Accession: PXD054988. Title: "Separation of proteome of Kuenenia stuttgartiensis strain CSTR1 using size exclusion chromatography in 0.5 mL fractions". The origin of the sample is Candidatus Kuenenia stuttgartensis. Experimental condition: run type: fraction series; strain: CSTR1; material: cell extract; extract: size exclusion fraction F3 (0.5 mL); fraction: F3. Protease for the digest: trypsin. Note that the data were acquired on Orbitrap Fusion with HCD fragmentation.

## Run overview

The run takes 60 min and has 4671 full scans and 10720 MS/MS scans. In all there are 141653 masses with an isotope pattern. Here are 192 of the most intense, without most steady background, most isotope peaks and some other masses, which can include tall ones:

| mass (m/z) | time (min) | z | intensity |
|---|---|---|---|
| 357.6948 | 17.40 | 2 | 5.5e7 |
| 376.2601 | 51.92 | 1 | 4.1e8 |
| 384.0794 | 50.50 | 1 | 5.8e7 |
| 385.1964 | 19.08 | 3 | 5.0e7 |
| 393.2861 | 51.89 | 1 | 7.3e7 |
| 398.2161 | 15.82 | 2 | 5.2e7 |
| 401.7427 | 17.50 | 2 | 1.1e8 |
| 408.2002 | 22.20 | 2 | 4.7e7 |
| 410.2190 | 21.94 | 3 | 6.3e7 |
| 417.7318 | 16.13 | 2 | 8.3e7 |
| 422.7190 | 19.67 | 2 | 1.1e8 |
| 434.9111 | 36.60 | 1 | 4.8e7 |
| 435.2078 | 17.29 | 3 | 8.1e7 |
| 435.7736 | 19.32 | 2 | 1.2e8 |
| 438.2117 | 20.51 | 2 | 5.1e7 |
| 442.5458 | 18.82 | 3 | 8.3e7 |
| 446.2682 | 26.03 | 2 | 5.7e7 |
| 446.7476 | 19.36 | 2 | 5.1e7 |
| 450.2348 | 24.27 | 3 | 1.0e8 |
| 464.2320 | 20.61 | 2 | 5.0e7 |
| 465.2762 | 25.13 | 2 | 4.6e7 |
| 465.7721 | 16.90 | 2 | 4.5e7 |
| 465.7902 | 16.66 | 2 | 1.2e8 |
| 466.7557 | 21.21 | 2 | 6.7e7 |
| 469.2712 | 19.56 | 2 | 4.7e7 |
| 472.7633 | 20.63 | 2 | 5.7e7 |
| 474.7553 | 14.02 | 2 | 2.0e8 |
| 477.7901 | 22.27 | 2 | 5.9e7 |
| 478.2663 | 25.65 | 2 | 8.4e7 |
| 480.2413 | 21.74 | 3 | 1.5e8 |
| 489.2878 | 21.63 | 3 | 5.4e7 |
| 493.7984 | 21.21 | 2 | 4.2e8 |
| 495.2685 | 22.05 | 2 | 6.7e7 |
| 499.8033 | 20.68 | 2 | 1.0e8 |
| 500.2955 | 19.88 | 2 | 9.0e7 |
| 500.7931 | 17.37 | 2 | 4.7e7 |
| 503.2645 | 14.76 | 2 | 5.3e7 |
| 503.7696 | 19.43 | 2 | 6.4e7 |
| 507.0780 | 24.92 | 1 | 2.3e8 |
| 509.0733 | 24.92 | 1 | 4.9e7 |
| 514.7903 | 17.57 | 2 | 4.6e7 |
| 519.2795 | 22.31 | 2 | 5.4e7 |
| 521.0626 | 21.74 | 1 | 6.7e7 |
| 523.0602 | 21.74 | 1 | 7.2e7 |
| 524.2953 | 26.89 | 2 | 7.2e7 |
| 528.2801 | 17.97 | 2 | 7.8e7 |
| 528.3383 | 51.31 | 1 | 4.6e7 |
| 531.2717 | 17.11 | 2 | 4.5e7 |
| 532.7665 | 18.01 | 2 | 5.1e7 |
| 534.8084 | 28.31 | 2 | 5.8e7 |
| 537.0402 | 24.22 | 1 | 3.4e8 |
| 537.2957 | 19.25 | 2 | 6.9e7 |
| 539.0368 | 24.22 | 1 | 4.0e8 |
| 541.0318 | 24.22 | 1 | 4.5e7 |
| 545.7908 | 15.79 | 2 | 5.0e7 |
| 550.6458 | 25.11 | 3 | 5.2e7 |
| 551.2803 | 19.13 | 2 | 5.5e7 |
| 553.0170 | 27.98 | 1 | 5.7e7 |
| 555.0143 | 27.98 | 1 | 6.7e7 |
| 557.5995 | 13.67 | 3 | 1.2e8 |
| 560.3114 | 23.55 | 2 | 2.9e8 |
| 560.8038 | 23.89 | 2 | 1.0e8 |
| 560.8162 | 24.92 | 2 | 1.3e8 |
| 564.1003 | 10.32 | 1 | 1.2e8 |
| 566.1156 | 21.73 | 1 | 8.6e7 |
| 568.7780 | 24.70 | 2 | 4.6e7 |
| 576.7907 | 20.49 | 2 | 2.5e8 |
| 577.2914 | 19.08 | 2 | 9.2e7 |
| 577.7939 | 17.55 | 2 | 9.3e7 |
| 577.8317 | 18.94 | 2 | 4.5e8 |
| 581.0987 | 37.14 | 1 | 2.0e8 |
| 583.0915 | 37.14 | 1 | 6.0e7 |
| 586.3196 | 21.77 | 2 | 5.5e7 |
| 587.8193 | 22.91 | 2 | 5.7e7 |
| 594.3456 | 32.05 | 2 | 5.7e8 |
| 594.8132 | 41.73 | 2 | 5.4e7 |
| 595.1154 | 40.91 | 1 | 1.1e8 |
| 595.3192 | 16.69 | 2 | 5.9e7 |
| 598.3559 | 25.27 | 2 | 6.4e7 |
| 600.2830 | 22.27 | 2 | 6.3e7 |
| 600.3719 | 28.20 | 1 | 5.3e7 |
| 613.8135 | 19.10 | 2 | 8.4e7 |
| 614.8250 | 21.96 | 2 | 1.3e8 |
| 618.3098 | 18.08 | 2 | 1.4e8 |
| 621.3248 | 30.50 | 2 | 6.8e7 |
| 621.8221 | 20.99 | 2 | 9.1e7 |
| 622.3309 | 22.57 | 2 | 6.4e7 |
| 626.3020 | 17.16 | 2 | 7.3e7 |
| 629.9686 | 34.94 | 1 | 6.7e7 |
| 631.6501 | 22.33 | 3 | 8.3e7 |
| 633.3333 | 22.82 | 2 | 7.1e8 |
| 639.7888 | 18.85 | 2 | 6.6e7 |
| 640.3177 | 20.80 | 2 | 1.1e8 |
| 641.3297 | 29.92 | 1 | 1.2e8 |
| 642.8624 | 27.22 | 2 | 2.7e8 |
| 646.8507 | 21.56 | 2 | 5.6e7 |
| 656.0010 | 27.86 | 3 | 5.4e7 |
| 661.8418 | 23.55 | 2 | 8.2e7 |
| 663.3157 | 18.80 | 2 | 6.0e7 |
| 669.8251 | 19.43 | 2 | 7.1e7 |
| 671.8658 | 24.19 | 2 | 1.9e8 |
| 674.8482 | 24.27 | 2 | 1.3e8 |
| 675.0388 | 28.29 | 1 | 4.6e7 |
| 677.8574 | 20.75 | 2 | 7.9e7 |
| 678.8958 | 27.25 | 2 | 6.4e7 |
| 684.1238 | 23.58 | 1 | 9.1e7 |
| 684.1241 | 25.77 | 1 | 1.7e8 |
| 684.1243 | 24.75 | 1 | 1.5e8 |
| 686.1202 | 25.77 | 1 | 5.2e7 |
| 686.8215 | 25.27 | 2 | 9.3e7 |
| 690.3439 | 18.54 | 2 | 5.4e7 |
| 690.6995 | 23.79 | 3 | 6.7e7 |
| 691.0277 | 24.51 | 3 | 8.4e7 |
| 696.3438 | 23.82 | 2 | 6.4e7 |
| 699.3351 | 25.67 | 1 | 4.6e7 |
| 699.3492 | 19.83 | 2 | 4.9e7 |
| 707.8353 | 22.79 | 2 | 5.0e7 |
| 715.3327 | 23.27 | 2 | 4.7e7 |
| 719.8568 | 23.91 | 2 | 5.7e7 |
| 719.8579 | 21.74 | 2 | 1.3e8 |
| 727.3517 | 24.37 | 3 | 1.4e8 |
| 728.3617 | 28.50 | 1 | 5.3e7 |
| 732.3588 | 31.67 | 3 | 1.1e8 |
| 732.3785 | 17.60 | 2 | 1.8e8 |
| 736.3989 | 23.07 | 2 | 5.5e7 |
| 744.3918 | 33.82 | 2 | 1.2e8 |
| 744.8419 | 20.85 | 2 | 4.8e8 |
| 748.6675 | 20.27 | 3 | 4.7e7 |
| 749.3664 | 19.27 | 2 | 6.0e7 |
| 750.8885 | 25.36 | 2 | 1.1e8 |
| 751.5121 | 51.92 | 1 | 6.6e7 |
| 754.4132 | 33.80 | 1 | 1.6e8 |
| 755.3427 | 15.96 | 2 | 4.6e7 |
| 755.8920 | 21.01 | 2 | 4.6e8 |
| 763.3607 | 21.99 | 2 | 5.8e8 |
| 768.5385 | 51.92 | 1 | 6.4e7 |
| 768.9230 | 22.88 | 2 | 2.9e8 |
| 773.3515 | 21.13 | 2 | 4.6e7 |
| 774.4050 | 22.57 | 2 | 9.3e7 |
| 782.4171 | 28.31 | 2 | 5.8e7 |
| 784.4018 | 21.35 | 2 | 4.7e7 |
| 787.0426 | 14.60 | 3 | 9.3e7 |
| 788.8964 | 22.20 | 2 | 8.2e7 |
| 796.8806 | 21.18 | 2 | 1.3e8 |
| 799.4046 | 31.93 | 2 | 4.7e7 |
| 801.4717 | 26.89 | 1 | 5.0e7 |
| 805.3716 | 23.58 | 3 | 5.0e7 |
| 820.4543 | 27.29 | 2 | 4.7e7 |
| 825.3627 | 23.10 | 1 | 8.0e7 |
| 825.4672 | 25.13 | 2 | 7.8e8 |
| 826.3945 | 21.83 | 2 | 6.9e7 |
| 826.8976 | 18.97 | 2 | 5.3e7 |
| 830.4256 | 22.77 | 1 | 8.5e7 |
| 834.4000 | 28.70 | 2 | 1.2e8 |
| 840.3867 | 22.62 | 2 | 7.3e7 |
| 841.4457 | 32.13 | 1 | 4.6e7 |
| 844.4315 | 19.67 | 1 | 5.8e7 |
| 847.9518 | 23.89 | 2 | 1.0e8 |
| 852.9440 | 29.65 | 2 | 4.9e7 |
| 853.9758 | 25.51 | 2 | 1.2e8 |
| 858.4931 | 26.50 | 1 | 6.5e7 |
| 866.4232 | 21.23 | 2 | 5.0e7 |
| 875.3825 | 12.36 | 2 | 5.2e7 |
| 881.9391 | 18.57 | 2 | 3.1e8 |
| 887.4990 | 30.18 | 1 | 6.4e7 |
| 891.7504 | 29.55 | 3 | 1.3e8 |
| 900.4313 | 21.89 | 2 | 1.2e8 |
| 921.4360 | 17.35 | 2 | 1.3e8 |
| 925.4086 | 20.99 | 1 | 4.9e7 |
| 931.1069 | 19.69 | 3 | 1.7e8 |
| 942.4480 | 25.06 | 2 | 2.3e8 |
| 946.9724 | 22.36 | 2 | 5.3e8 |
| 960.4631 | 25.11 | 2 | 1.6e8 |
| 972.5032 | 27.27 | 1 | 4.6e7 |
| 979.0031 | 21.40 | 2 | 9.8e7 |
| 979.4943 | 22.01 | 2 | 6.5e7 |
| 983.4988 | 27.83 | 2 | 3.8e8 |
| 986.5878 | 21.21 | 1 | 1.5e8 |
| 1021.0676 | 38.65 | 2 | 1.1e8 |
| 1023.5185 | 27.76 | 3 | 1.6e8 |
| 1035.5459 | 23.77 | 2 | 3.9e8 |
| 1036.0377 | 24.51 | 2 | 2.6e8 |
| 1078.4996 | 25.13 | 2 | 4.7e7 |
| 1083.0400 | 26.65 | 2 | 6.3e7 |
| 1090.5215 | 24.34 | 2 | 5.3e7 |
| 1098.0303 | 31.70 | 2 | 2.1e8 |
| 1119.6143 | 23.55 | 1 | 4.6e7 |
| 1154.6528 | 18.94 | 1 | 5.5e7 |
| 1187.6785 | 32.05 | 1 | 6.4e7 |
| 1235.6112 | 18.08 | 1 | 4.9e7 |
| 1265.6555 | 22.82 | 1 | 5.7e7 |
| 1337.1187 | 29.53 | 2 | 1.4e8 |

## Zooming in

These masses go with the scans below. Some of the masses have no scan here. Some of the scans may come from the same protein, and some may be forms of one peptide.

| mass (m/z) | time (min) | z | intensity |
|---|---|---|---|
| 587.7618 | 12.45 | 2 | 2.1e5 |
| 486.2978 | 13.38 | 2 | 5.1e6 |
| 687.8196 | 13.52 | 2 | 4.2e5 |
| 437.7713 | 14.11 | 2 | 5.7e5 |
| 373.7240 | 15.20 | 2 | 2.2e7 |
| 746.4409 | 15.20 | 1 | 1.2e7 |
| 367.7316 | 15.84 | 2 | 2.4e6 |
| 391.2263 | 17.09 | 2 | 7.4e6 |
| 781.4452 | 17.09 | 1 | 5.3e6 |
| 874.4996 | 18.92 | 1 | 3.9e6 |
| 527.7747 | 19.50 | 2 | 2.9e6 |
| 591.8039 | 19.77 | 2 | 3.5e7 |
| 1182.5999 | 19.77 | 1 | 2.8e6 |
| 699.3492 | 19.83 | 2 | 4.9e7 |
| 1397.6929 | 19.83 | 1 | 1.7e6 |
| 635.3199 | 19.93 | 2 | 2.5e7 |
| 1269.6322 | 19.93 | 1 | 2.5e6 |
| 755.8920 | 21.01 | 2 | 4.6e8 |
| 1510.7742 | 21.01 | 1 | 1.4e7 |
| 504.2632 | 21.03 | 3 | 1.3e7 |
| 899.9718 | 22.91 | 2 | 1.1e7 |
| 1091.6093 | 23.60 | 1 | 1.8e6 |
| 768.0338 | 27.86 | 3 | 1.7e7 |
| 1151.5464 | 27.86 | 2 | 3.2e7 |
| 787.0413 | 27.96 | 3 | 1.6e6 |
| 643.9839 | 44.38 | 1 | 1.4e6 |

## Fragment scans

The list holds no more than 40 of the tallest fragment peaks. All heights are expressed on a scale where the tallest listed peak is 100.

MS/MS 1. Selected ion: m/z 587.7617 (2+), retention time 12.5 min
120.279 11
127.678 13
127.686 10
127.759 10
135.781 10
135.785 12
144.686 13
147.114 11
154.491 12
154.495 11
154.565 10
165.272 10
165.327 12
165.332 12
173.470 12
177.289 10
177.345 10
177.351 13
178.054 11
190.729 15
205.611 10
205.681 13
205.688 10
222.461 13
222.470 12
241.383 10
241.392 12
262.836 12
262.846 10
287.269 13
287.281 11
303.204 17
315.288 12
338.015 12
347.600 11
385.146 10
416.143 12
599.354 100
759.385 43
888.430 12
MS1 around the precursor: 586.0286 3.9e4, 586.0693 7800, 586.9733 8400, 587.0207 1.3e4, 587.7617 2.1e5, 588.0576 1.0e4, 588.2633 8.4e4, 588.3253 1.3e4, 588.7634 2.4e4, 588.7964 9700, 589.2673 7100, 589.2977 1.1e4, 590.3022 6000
Peptide call: GDNEC(cam)PAQGVK, probability 0.99
Annotation: 147.114 [y1], 303.204 [y3], 416.143 [b4], 599.354 [y6], 759.385 [y7], 888.430 [y8]

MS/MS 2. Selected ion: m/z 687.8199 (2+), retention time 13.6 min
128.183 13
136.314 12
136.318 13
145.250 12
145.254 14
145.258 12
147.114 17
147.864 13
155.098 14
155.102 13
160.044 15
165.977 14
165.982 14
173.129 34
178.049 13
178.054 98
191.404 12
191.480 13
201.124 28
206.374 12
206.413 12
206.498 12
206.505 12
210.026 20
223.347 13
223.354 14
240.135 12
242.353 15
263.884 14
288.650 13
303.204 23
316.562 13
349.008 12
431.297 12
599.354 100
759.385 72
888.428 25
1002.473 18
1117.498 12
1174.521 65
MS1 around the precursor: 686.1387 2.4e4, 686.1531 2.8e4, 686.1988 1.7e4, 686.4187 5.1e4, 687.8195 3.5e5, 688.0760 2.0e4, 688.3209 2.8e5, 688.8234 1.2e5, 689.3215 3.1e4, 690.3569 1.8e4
Relative to scan 1, the neutral mass is about 200.12 Da heavier. Shared peaks include that scan's y1, y3, y6, y7 and y8.
Peptide call: VTGDNEC(cam)PAQGVK, probability 0.99
Annotation: 147.114 [y1], 173.129 [a2], 201.124 [b2], 240.135 [b3-H2O], 303.204 [y3], 599.354 [y6], 759.385 [y7], 888.428 [y8], 1002.473 [y9], 1117.498 [y10], 1174.521 [y11]

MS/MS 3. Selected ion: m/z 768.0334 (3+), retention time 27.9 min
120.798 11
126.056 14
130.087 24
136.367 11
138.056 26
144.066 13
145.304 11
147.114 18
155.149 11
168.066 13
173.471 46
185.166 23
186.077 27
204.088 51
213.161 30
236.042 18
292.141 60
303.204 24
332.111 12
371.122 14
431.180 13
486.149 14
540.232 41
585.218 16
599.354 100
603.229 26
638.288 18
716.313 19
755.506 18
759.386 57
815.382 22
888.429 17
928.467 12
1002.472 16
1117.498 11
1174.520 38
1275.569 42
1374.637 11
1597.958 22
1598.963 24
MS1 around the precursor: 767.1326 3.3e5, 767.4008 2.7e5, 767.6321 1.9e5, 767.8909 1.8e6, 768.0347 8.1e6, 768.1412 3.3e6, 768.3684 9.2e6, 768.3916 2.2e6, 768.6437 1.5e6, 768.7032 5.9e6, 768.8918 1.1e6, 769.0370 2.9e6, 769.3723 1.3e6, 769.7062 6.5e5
Compared with scan 2, this peptide measures about 927.45 Da heavier. The peaks in common include that scan's y1, y3, y6, y7, y8, y9, y10 and y11.
Peptide call: GDSEDVIVLVTGDNEC(cam)PAQGVK, probability 0.99
Annotation: 130.087 [y1-NH3], 147.114 [y1], 185.166 [int(VI-CO)], 213.161 [int(VI)], 303.204 [y3], 332.111 [int(DSE)], 371.122 [b4-H2O], 431.180 [int(SEDV)], 486.149 [b5-H2O], 585.218 [b6-H2O], 599.354 [y6], 603.229 [b6], 638.288 [y12^2], 716.313 [b7], 759.386 [y7], 815.382 [b8], 888.429 [y8], 928.467 [b9], 1002.472 [y9], 1117.498 [y10], 1174.520 [y11], 1275.569 [y12], 1374.637 [y13]

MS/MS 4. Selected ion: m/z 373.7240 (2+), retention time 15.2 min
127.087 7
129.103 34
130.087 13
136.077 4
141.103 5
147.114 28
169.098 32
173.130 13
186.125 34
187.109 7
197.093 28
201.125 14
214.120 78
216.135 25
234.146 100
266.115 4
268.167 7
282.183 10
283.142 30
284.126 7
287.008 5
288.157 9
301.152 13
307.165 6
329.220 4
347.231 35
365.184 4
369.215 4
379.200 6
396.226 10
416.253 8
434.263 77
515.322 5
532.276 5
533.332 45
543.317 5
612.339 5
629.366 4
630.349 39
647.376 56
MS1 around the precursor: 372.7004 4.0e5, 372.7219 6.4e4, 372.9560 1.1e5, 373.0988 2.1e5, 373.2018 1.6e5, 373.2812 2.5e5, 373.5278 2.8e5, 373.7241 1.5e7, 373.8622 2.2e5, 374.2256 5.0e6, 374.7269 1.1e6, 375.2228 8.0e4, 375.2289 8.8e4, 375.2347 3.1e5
Peptide call: VNVSLSK, probability 0.99
Annotation: 129.103 [y1-H2O], 130.087 [y1-NH3], 147.114 [y1], 169.098 [int(VS-H2O)], 173.130 [int(SL-CO)], 186.125 [a2], 187.109 [int(VS)], 197.093 [b2-NH3], 201.125 [int(SL)], 214.120 [b2], 216.135 [y2-H2O], 234.146 [y2], 283.142 [int(NVS-H2O)], 288.157 [int(SLS)], 301.152 [int(NVS)], 329.220 [y3-H2O], 347.231 [y3], 416.253 [y4-H2O], 434.263 [y4], 515.322 [y5-H2O], 533.332 [y5], 629.366 [y6-H2O], 630.349 [y6-NH3], 647.376 [y6]

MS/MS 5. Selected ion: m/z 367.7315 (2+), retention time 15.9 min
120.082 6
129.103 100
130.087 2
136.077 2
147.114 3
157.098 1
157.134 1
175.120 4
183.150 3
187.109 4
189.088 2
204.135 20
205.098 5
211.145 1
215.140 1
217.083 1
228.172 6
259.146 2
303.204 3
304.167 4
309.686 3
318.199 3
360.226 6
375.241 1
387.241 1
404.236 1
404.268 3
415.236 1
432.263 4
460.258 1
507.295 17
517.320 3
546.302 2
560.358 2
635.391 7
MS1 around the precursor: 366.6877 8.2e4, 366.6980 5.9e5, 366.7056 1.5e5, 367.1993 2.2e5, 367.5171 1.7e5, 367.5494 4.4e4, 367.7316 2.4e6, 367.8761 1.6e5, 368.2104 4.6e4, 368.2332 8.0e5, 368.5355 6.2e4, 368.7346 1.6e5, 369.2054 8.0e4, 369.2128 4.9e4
Peptide call: no reliable match

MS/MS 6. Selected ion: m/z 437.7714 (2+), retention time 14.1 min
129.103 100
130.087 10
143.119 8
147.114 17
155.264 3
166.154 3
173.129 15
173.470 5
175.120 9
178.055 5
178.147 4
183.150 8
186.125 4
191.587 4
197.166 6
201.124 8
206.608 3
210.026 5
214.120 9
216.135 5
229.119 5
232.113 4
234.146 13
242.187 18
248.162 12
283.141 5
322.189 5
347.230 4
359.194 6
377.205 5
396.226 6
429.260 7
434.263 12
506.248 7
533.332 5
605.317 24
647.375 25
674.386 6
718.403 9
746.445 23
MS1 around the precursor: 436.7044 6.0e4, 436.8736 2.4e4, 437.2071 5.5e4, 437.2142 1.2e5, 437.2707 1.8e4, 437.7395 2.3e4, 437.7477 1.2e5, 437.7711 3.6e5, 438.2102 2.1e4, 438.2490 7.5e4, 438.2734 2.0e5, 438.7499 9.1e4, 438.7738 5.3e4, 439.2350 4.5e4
Against scan 4, this peptide measures about 128.09 Da heavier. Recurring here: scan 4's y1, y2, y3, y4, y5 and y6.
Peptide call: KVNVSLSK, probability 0.99
Annotation: 129.103 [y1-H2O], 130.087 [y1-NH3], 147.114 [y1], 216.135 [y2-H2O], 234.146 [y2], 347.230 [y3], 429.260 [precursor-NH3^2], 434.263 [y4], 533.332 [y5], 647.375 [y6], 746.445 [y7]

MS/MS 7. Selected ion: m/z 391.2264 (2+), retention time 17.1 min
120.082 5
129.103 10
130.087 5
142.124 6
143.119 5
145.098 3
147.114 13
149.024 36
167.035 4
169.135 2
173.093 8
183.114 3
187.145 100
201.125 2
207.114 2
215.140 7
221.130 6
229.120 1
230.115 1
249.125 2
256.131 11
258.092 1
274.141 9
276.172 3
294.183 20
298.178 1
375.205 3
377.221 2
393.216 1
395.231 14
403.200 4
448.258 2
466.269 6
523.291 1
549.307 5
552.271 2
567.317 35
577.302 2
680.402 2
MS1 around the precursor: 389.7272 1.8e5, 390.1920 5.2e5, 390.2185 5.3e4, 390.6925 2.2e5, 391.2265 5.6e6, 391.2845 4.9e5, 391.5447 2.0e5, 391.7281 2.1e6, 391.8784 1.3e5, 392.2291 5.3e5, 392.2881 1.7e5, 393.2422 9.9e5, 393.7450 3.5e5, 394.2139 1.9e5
Peptide call: TITATFK, probability 0.99
Annotation: 120.082 [imm F], 129.103 [y1-H2O], 130.087 [y1-NH3], 145.098 [int(TA-CO)], 147.114 [y1], 173.093 [int(TA)], 187.145 [a2], 215.140 [b2], 221.130 [int(TF-CO)], 249.125 [int(TF)], 256.131 [int(TAT-H2O)], 274.141 [int(TAT)], 276.172 [y2-H2O], 294.183 [y2], 298.178 [b3-H2O], 377.221 [y3-H2O], 395.231 [y3], 448.258 [y4-H2O], 466.269 [y4], 549.307 [y5-H2O], 567.317 [y5], 680.402 [y6]

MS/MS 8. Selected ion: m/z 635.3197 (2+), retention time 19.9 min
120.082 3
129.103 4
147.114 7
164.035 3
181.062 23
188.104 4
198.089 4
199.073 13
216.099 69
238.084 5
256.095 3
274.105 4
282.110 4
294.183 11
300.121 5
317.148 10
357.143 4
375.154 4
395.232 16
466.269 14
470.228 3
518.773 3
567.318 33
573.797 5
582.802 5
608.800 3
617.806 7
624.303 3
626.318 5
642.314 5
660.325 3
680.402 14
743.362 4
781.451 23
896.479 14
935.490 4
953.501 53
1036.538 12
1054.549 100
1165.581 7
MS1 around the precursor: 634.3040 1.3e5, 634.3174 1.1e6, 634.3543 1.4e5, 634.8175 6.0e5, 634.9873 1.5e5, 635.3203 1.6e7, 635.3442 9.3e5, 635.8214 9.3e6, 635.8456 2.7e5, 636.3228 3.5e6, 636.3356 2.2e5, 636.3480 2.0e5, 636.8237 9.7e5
Against scan 7, the neutral mass is about 488.19 Da heavier. Shared peaks include scan 7's y1, y2, y3, y4, y5 and y6.
Peptide call: SQTGDTITATFK, probability 0.99
Annotation: 120.082 [imm F], 129.103 [y1-H2O], 147.114 [y1], 188.104 [a2], 198.089 [b2-H2O], 199.073 [b2-NH3], 216.099 [b2], 256.095 [int(TGD-H2O)], 274.105 [int(TGD)], 294.183 [y2], 300.121 [b3-NH3], 317.148 [b3], 357.143 [b4-NH3], 375.154 [int(TGDT)], 395.232 [y3], 466.269 [y4], 518.773 [y10-H2O^2], 567.318 [y5], 582.802 [y11-H2O^2], 626.318 [precursor-H2O^2], 680.402 [y6], 781.451 [y7], 896.479 [y8], 935.490 [y9-H2O], 953.501 [y9], 1036.538 [y10-H2O], 1054.549 [y10], 1165.581 [y11-NH3]

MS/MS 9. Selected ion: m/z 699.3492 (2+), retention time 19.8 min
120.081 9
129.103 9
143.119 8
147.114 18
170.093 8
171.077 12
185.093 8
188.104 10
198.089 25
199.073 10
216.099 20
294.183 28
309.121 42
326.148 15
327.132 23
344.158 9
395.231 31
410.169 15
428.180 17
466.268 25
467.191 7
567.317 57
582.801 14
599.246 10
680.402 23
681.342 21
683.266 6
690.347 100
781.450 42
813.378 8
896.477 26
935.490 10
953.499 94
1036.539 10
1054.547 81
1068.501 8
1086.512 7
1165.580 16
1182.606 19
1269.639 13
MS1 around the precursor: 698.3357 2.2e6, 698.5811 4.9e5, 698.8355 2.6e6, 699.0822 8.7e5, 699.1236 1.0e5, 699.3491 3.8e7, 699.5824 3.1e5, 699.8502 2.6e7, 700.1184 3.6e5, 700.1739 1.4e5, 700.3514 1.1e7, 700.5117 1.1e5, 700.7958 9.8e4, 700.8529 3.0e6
Compared with scan 8, this peptide measures about 128.06 Da heavier. The peaks in common include that scan's y3, y4, y5, y6, y7, y8, y9 and y10. Moved by the same mass: that scan's b2 to 344.158 (b3 here).
Peptide call: QSQTGDTITATFK, probability 0.99
Annotation: 120.081 [imm F], 129.103 [y1-H2O], 147.114 [y1], 188.104 [a2], 198.089 [b2-H2O], 199.073 [b2-NH3], 216.099 [b2], 294.183 [y2], 326.148 [b3-H2O], 327.132 [b3-NH3], 344.158 [b3], 395.231 [y3], 428.180 [b4-NH3], 466.268 [y4], 567.317 [y5], 582.801 [y11-H2O^2], 599.246 [b6-H2O], 680.402 [y6], 690.347 [precursor-H2O^2], 781.450 [y7], 813.378 [b8-H2O], 896.477 [y8], 935.490 [y9-H2O], 953.499 [y9], 1036.539 [y10-H2O], 1054.547 [y10], 1086.512 [b11-H2O], 1165.580 [y11-NH3], 1182.606 [y11], 1269.639 [y12]

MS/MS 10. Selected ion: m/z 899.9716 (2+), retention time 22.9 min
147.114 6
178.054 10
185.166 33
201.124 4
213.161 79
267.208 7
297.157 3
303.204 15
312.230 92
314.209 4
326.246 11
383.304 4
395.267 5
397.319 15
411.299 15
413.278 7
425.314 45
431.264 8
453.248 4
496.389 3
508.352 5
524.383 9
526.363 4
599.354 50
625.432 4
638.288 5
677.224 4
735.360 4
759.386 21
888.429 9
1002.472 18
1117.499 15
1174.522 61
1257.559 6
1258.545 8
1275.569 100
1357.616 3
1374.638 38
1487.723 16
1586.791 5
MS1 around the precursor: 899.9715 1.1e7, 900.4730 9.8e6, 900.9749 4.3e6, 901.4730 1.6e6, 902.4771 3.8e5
Relative to scan 2, the neutral mass is about 424.30 Da heavier. Shared peaks include that scan's y1, y3, y6, y7, y8, y9, y10 and y11. Shifted by that mass: scan 2's b2 to 625.432 (b6 here).
Peptide call: VIVLVTGDNEC(cam)PAQGVK, probability 0.99
Annotation: 147.114 [y1], 185.166 [a2], 201.124 [int(VT)], 213.161 [b2], 297.157 [int(PAQ)], 303.204 [y3], 312.230 [b3], 314.209 [int(LVT)], 326.246 [int(IVL)], 397.319 [a4], 413.278 [int(VLVT)], 425.314 [b4], 431.264 [y4], 453.248 [int(PAQGV)], 496.389 [a5], 524.383 [b5], 599.354 [y6], 625.432 [b6], 638.288 [y12^2], 735.360 [y14-H2O^2], 759.386 [y7], 888.429 [y8], 1002.472 [y9], 1117.499 [y10], 1174.522 [y11], 1257.559 [y12-H2O], 1258.545 [y12-NH3], 1275.569 [y12], 1357.616 [y13-NH3], 1374.638 [y13], 1487.723 [y14], 1586.791 [y15]

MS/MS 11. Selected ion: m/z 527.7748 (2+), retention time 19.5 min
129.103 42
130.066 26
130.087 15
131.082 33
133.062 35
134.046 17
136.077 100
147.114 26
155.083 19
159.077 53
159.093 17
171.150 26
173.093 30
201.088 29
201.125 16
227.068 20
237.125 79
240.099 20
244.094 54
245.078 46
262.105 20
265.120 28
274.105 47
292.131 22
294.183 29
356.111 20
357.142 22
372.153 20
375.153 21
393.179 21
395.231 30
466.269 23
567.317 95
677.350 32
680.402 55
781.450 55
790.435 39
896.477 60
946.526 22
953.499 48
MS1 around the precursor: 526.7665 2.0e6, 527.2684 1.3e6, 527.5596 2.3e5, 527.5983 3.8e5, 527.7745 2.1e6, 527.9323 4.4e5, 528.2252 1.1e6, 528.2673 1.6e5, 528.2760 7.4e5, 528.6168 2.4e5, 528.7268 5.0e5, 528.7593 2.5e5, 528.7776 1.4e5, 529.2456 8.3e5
Relative to scan 8, the neutral mass is about 215.09 Da lighter. The peaks in common include scan 8's y2, y3, y4, y5, y6, y7, y8 and y9.
Peptide call: TGDTITATFK, probability 0.99
Annotation: 129.103 [y1-H2O], 130.087 [y1-NH3], 131.082 [a2], 147.114 [y1], 155.083 [int(TA-H2O)], 159.077 [b2], 173.093 [int(TA)], 274.105 [b3], 294.183 [y2], 357.142 [b4-H2O], 375.153 [b4], 395.231 [y3], 466.269 [y4], 567.317 [y5], 680.402 [y6], 781.450 [y7], 896.477 [y8], 953.499 [y9]

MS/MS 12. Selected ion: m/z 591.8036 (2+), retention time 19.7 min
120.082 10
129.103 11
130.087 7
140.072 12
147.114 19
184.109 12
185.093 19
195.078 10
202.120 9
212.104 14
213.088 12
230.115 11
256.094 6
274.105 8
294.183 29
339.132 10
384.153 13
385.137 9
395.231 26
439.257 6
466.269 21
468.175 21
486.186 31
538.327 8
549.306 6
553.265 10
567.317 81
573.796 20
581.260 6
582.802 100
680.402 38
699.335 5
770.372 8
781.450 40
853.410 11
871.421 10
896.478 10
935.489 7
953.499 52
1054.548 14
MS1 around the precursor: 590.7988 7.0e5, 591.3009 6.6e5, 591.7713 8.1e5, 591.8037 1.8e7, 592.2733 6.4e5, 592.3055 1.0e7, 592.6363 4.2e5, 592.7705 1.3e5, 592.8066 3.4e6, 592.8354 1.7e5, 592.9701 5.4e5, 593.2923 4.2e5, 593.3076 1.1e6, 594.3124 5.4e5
Against scan 8, the neutral mass is about 87.03 Da lighter. Shared peaks include scan 8's y3, y4, y5, y6, y7, y8, y9 and y10. Moved by the same mass: scan 8's b3 to 230.115 (b2 here).
Peptide call: QTGDTITATFK, probability 0.99
Annotation: 120.082 [imm F], 129.103 [y1-H2O], 130.087 [y1-NH3], 147.114 [y1], 202.120 [a2], 212.104 [b2-H2O], 213.088 [b2-NH3], 230.115 [b2], 256.094 [int(TGD-H2O)], 274.105 [int(TGD)], 294.183 [y2], 384.153 [b4-H2O], 385.137 [b4-NH3], 395.231 [y3], 466.269 [y4], 486.186 [b5-NH3], 549.306 [y5-H2O], 567.317 [y5], 582.802 [precursor-H2O^2], 680.402 [y6], 699.335 [b7-H2O], 770.372 [b8-H2O], 781.450 [y7], 871.421 [b9-H2O], 896.478 [y8], 935.489 [y9-H2O], 953.499 [y9], 1054.548 [y10]

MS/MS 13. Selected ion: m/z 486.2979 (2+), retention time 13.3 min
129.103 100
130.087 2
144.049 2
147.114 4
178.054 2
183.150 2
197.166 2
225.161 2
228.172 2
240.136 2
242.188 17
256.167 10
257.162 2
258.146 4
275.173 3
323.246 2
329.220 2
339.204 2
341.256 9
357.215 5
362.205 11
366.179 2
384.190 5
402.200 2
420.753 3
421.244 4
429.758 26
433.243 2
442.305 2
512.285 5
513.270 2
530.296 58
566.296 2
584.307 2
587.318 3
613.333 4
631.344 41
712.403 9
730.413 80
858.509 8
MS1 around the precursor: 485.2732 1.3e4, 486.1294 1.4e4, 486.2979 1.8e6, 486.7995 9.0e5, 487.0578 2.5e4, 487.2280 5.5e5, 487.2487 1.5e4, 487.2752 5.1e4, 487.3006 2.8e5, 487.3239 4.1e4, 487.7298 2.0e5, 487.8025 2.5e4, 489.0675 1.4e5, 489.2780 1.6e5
Peptide call: IKVTPASQK, probability 0.99
Annotation: 129.103 [y1-H2O], 130.087 [y1-NH3], 147.114 [y1], 225.161 [b2-NH3], 228.172 [int(KV)], 242.188 [b2], 257.162 [y2-H2O], 258.146 [y2-NH3], 275.173 [y2], 323.246 [b3-H2O], 329.220 [int(KVT)], 341.256 [b3], 362.205 [y3], 384.190 [int(PASQ)], 420.753 [y8-H2O^2], 421.244 [y8-NH3^2], 429.758 [y8^2], 433.243 [y4], 442.305 [b4], 512.285 [y5-H2O], 513.270 [y5-NH3], 530.296 [y5], 613.333 [y6-H2O], 631.344 [y6], 712.403 [y7-H2O], 730.413 [y7], 858.509 [y8]

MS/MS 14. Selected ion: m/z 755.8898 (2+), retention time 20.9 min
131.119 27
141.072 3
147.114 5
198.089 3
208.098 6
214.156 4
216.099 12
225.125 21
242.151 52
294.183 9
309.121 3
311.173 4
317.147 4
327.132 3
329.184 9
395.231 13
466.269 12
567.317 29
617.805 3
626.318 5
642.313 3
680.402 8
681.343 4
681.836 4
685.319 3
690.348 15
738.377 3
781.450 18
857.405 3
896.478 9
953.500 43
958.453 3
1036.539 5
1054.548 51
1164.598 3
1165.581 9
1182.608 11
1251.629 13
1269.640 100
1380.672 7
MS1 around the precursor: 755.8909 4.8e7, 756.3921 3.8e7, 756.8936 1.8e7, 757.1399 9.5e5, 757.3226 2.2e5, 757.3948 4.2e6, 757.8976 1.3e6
Compared with scan 9, the neutral mass is about 113.08 Da heavier. Recurring here: scan 9's y5, y6, y7, y8, y9, y10, y11 and y12. Shifted by that mass: scan 9's b2 to 329.184 (b3 here).
Peptide call: IQSQTGDTITATFK, probability 0.99
Annotation: 147.114 [y1], 198.089 [int(QS-H2O)], 214.156 [a2], 216.099 [int(QS)], 225.125 [b2-NH3], 242.151 [b2], 294.183 [y2], 311.173 [b3-H2O], 317.147 [int(SQT)], 329.184 [b3], 395.231 [y3], 466.269 [y4], 567.317 [y5], 626.318 [y12-H2O^2], 680.402 [y6], 690.348 [y13-H2O^2], 781.450 [y7], 896.478 [y8], 953.500 [y9], 1036.539 [y10-H2O], 1054.548 [y10], 1164.598 [y11-H2O], 1165.581 [y11-NH3], 1182.608 [y11], 1251.629 [y12-H2O], 1269.640 [y12], 1380.672 [y13-NH3]

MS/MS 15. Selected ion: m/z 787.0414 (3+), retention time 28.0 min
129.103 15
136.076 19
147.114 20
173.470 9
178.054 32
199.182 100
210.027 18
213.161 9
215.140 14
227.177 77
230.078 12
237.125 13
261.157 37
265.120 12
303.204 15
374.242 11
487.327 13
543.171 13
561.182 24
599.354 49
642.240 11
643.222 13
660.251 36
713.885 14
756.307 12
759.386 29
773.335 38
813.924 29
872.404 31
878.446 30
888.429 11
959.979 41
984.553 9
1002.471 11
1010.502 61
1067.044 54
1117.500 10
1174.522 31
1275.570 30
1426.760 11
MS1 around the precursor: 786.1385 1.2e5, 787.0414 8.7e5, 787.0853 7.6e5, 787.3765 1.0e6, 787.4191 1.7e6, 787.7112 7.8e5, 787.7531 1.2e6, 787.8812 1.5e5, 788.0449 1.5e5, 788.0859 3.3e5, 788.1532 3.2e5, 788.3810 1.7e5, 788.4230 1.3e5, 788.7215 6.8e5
Peptide call: (cam)-GDSEDVIVLVTGDNEC(cam)PAQGVK, probability 0.45; GD(cam)SEDVIVLVTGDNEC(cam)PAQGVK, probability 0.15
Annotation (top candidate): 129.103 [y1-H2O], 147.114 [y1], 230.078 [b2], 303.204 [y3], 543.171 [b5-H2O], 561.182 [b5], 599.354 [y6], 642.240 [b6-H2O], 660.251 [b6], 759.386 [y7], 773.335 [b7], 872.404 [b8], 888.429 [y8], 1002.471 [y9], 1117.500 [y10], 1174.522 [y11], 1275.570 [y12]

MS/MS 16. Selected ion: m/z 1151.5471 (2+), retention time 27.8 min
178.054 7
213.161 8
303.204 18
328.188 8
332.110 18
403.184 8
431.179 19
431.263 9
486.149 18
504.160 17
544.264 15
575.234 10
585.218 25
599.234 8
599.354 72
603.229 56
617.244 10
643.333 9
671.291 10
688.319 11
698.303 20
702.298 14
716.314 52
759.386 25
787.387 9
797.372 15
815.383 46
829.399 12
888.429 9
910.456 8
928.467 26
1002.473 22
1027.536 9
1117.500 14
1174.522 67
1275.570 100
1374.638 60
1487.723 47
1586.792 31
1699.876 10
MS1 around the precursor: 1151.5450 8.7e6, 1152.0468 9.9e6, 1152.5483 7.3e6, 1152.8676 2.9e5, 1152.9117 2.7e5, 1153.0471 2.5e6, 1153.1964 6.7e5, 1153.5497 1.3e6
Same neutral mass as scan 3, at another charge and at about the same time. Recurring here: that scan's y6, y7, y8, y9, y10, y11, y12 and y13.
Peptide call: GDSEDVIVLVTGDNEC(cam)PAQGVK, probability 0.99
Annotation: 213.161 [int(VI)], 303.204 [y3], 328.188 [int(DVI)], 332.110 [int(DSE)], 431.179 [int(SEDV)], 431.263 [y4], 486.149 [b5-H2O], 504.160 [b5], 575.234 [a6], 585.218 [b6-H2O], 599.354 [y6], 603.229 [b6], 688.319 [a7], 698.303 [b7-H2O], 716.314 [b7], 759.386 [y7], 787.387 [a8], 797.372 [b8-H2O], 815.383 [b8], 888.429 [y8], 910.456 [b9-H2O], 928.467 [b9], 1002.473 [y9], 1027.536 [b10], 1117.500 [y10], 1174.522 [y11], 1275.570 [y12], 1374.638 [y13], 1487.723 [y14], 1586.792 [y15], 1699.876 [y16]

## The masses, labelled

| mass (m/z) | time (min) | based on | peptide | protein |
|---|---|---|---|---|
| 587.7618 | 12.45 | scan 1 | GDNEC(cam)PAQGVK | S-layer protein (A0A6G7GLF5) |
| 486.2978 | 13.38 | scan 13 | IKVTPASQK | S-layer protein (A0A6G7GLF5) |
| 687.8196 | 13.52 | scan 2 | VTGDNEC(cam)PAQGVK | S-layer protein (A0A6G7GLF5) |
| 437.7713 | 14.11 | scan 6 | KVNVSLSK | S-layer protein (A0A6G7GLF5) |
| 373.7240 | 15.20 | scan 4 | VNVSLSK | S-layer protein (A0A6G7GLF5) |
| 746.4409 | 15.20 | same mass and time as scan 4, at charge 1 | VNVSLSK | S-layer protein (A0A6G7GLF5) |
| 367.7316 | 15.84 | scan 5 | unlabelled | - |
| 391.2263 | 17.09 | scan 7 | TITATFK | S-layer protein (A0A6G7GLF5) |
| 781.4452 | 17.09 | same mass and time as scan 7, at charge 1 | TITATFK | S-layer protein (A0A6G7GLF5) |
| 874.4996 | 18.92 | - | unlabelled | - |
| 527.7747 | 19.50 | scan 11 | TGDTITATFK | S-layer protein (A0A6G7GLF5) |
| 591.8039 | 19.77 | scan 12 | QTGDTITATFK | S-layer protein (A0A6G7GLF5) |
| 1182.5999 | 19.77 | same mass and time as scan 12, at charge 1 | QTGDTITATFK | S-layer protein (A0A6G7GLF5) |
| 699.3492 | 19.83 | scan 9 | QSQTGDTITATFK | S-layer protein (A0A6G7GLF5) |
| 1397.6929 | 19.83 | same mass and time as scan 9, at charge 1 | QSQTGDTITATFK | S-layer protein (A0A6G7GLF5) |
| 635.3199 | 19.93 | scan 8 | SQTGDTITATFK | S-layer protein (A0A6G7GLF5) |
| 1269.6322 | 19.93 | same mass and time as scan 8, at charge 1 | SQTGDTITATFK | S-layer protein (A0A6G7GLF5) |
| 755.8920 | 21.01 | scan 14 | IQSQTGDTITATFK | S-layer protein (A0A6G7GLF5) |
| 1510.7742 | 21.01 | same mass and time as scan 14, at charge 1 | IQSQTGDTITATFK | S-layer protein (A0A6G7GLF5) |
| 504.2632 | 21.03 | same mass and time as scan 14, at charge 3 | IQSQTGDTITATFK | S-layer protein (A0A6G7GLF5) |
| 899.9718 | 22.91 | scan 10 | VIVLVTGDNEC(cam)PAQGVK | S-layer protein (A0A6G7GLF5) |
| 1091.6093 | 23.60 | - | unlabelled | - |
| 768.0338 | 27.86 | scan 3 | GDSEDVIVLVTGDNEC(cam)PAQGVK | S-layer protein (A0A6G7GLF5) |
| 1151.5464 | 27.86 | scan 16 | GDSEDVIVLVTGDNEC(cam)PAQGVK | S-layer protein (A0A6G7GLF5) |
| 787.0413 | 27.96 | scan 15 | (cam)-GDSEDVIVLVTGDNEC(cam)PAQGVK (only a guess) | S-layer protein (A0A6G7GLF5), if the peptide is right |
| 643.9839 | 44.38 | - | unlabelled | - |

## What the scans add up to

- Scans 1, 2, 3, 4, 6, 7, 8, 9, 10, 11, 12, 13, 14 and 16: 13 peptides of S-layer protein (KsCSTR_09970, A0A6G7GLF5, Kuenenia stuttgartiensis). These scans cover residues 1217-1230, 1480-1501, 1514-1522 and 1556-1563 of its 1563 residues. Scan 15 may belong here too.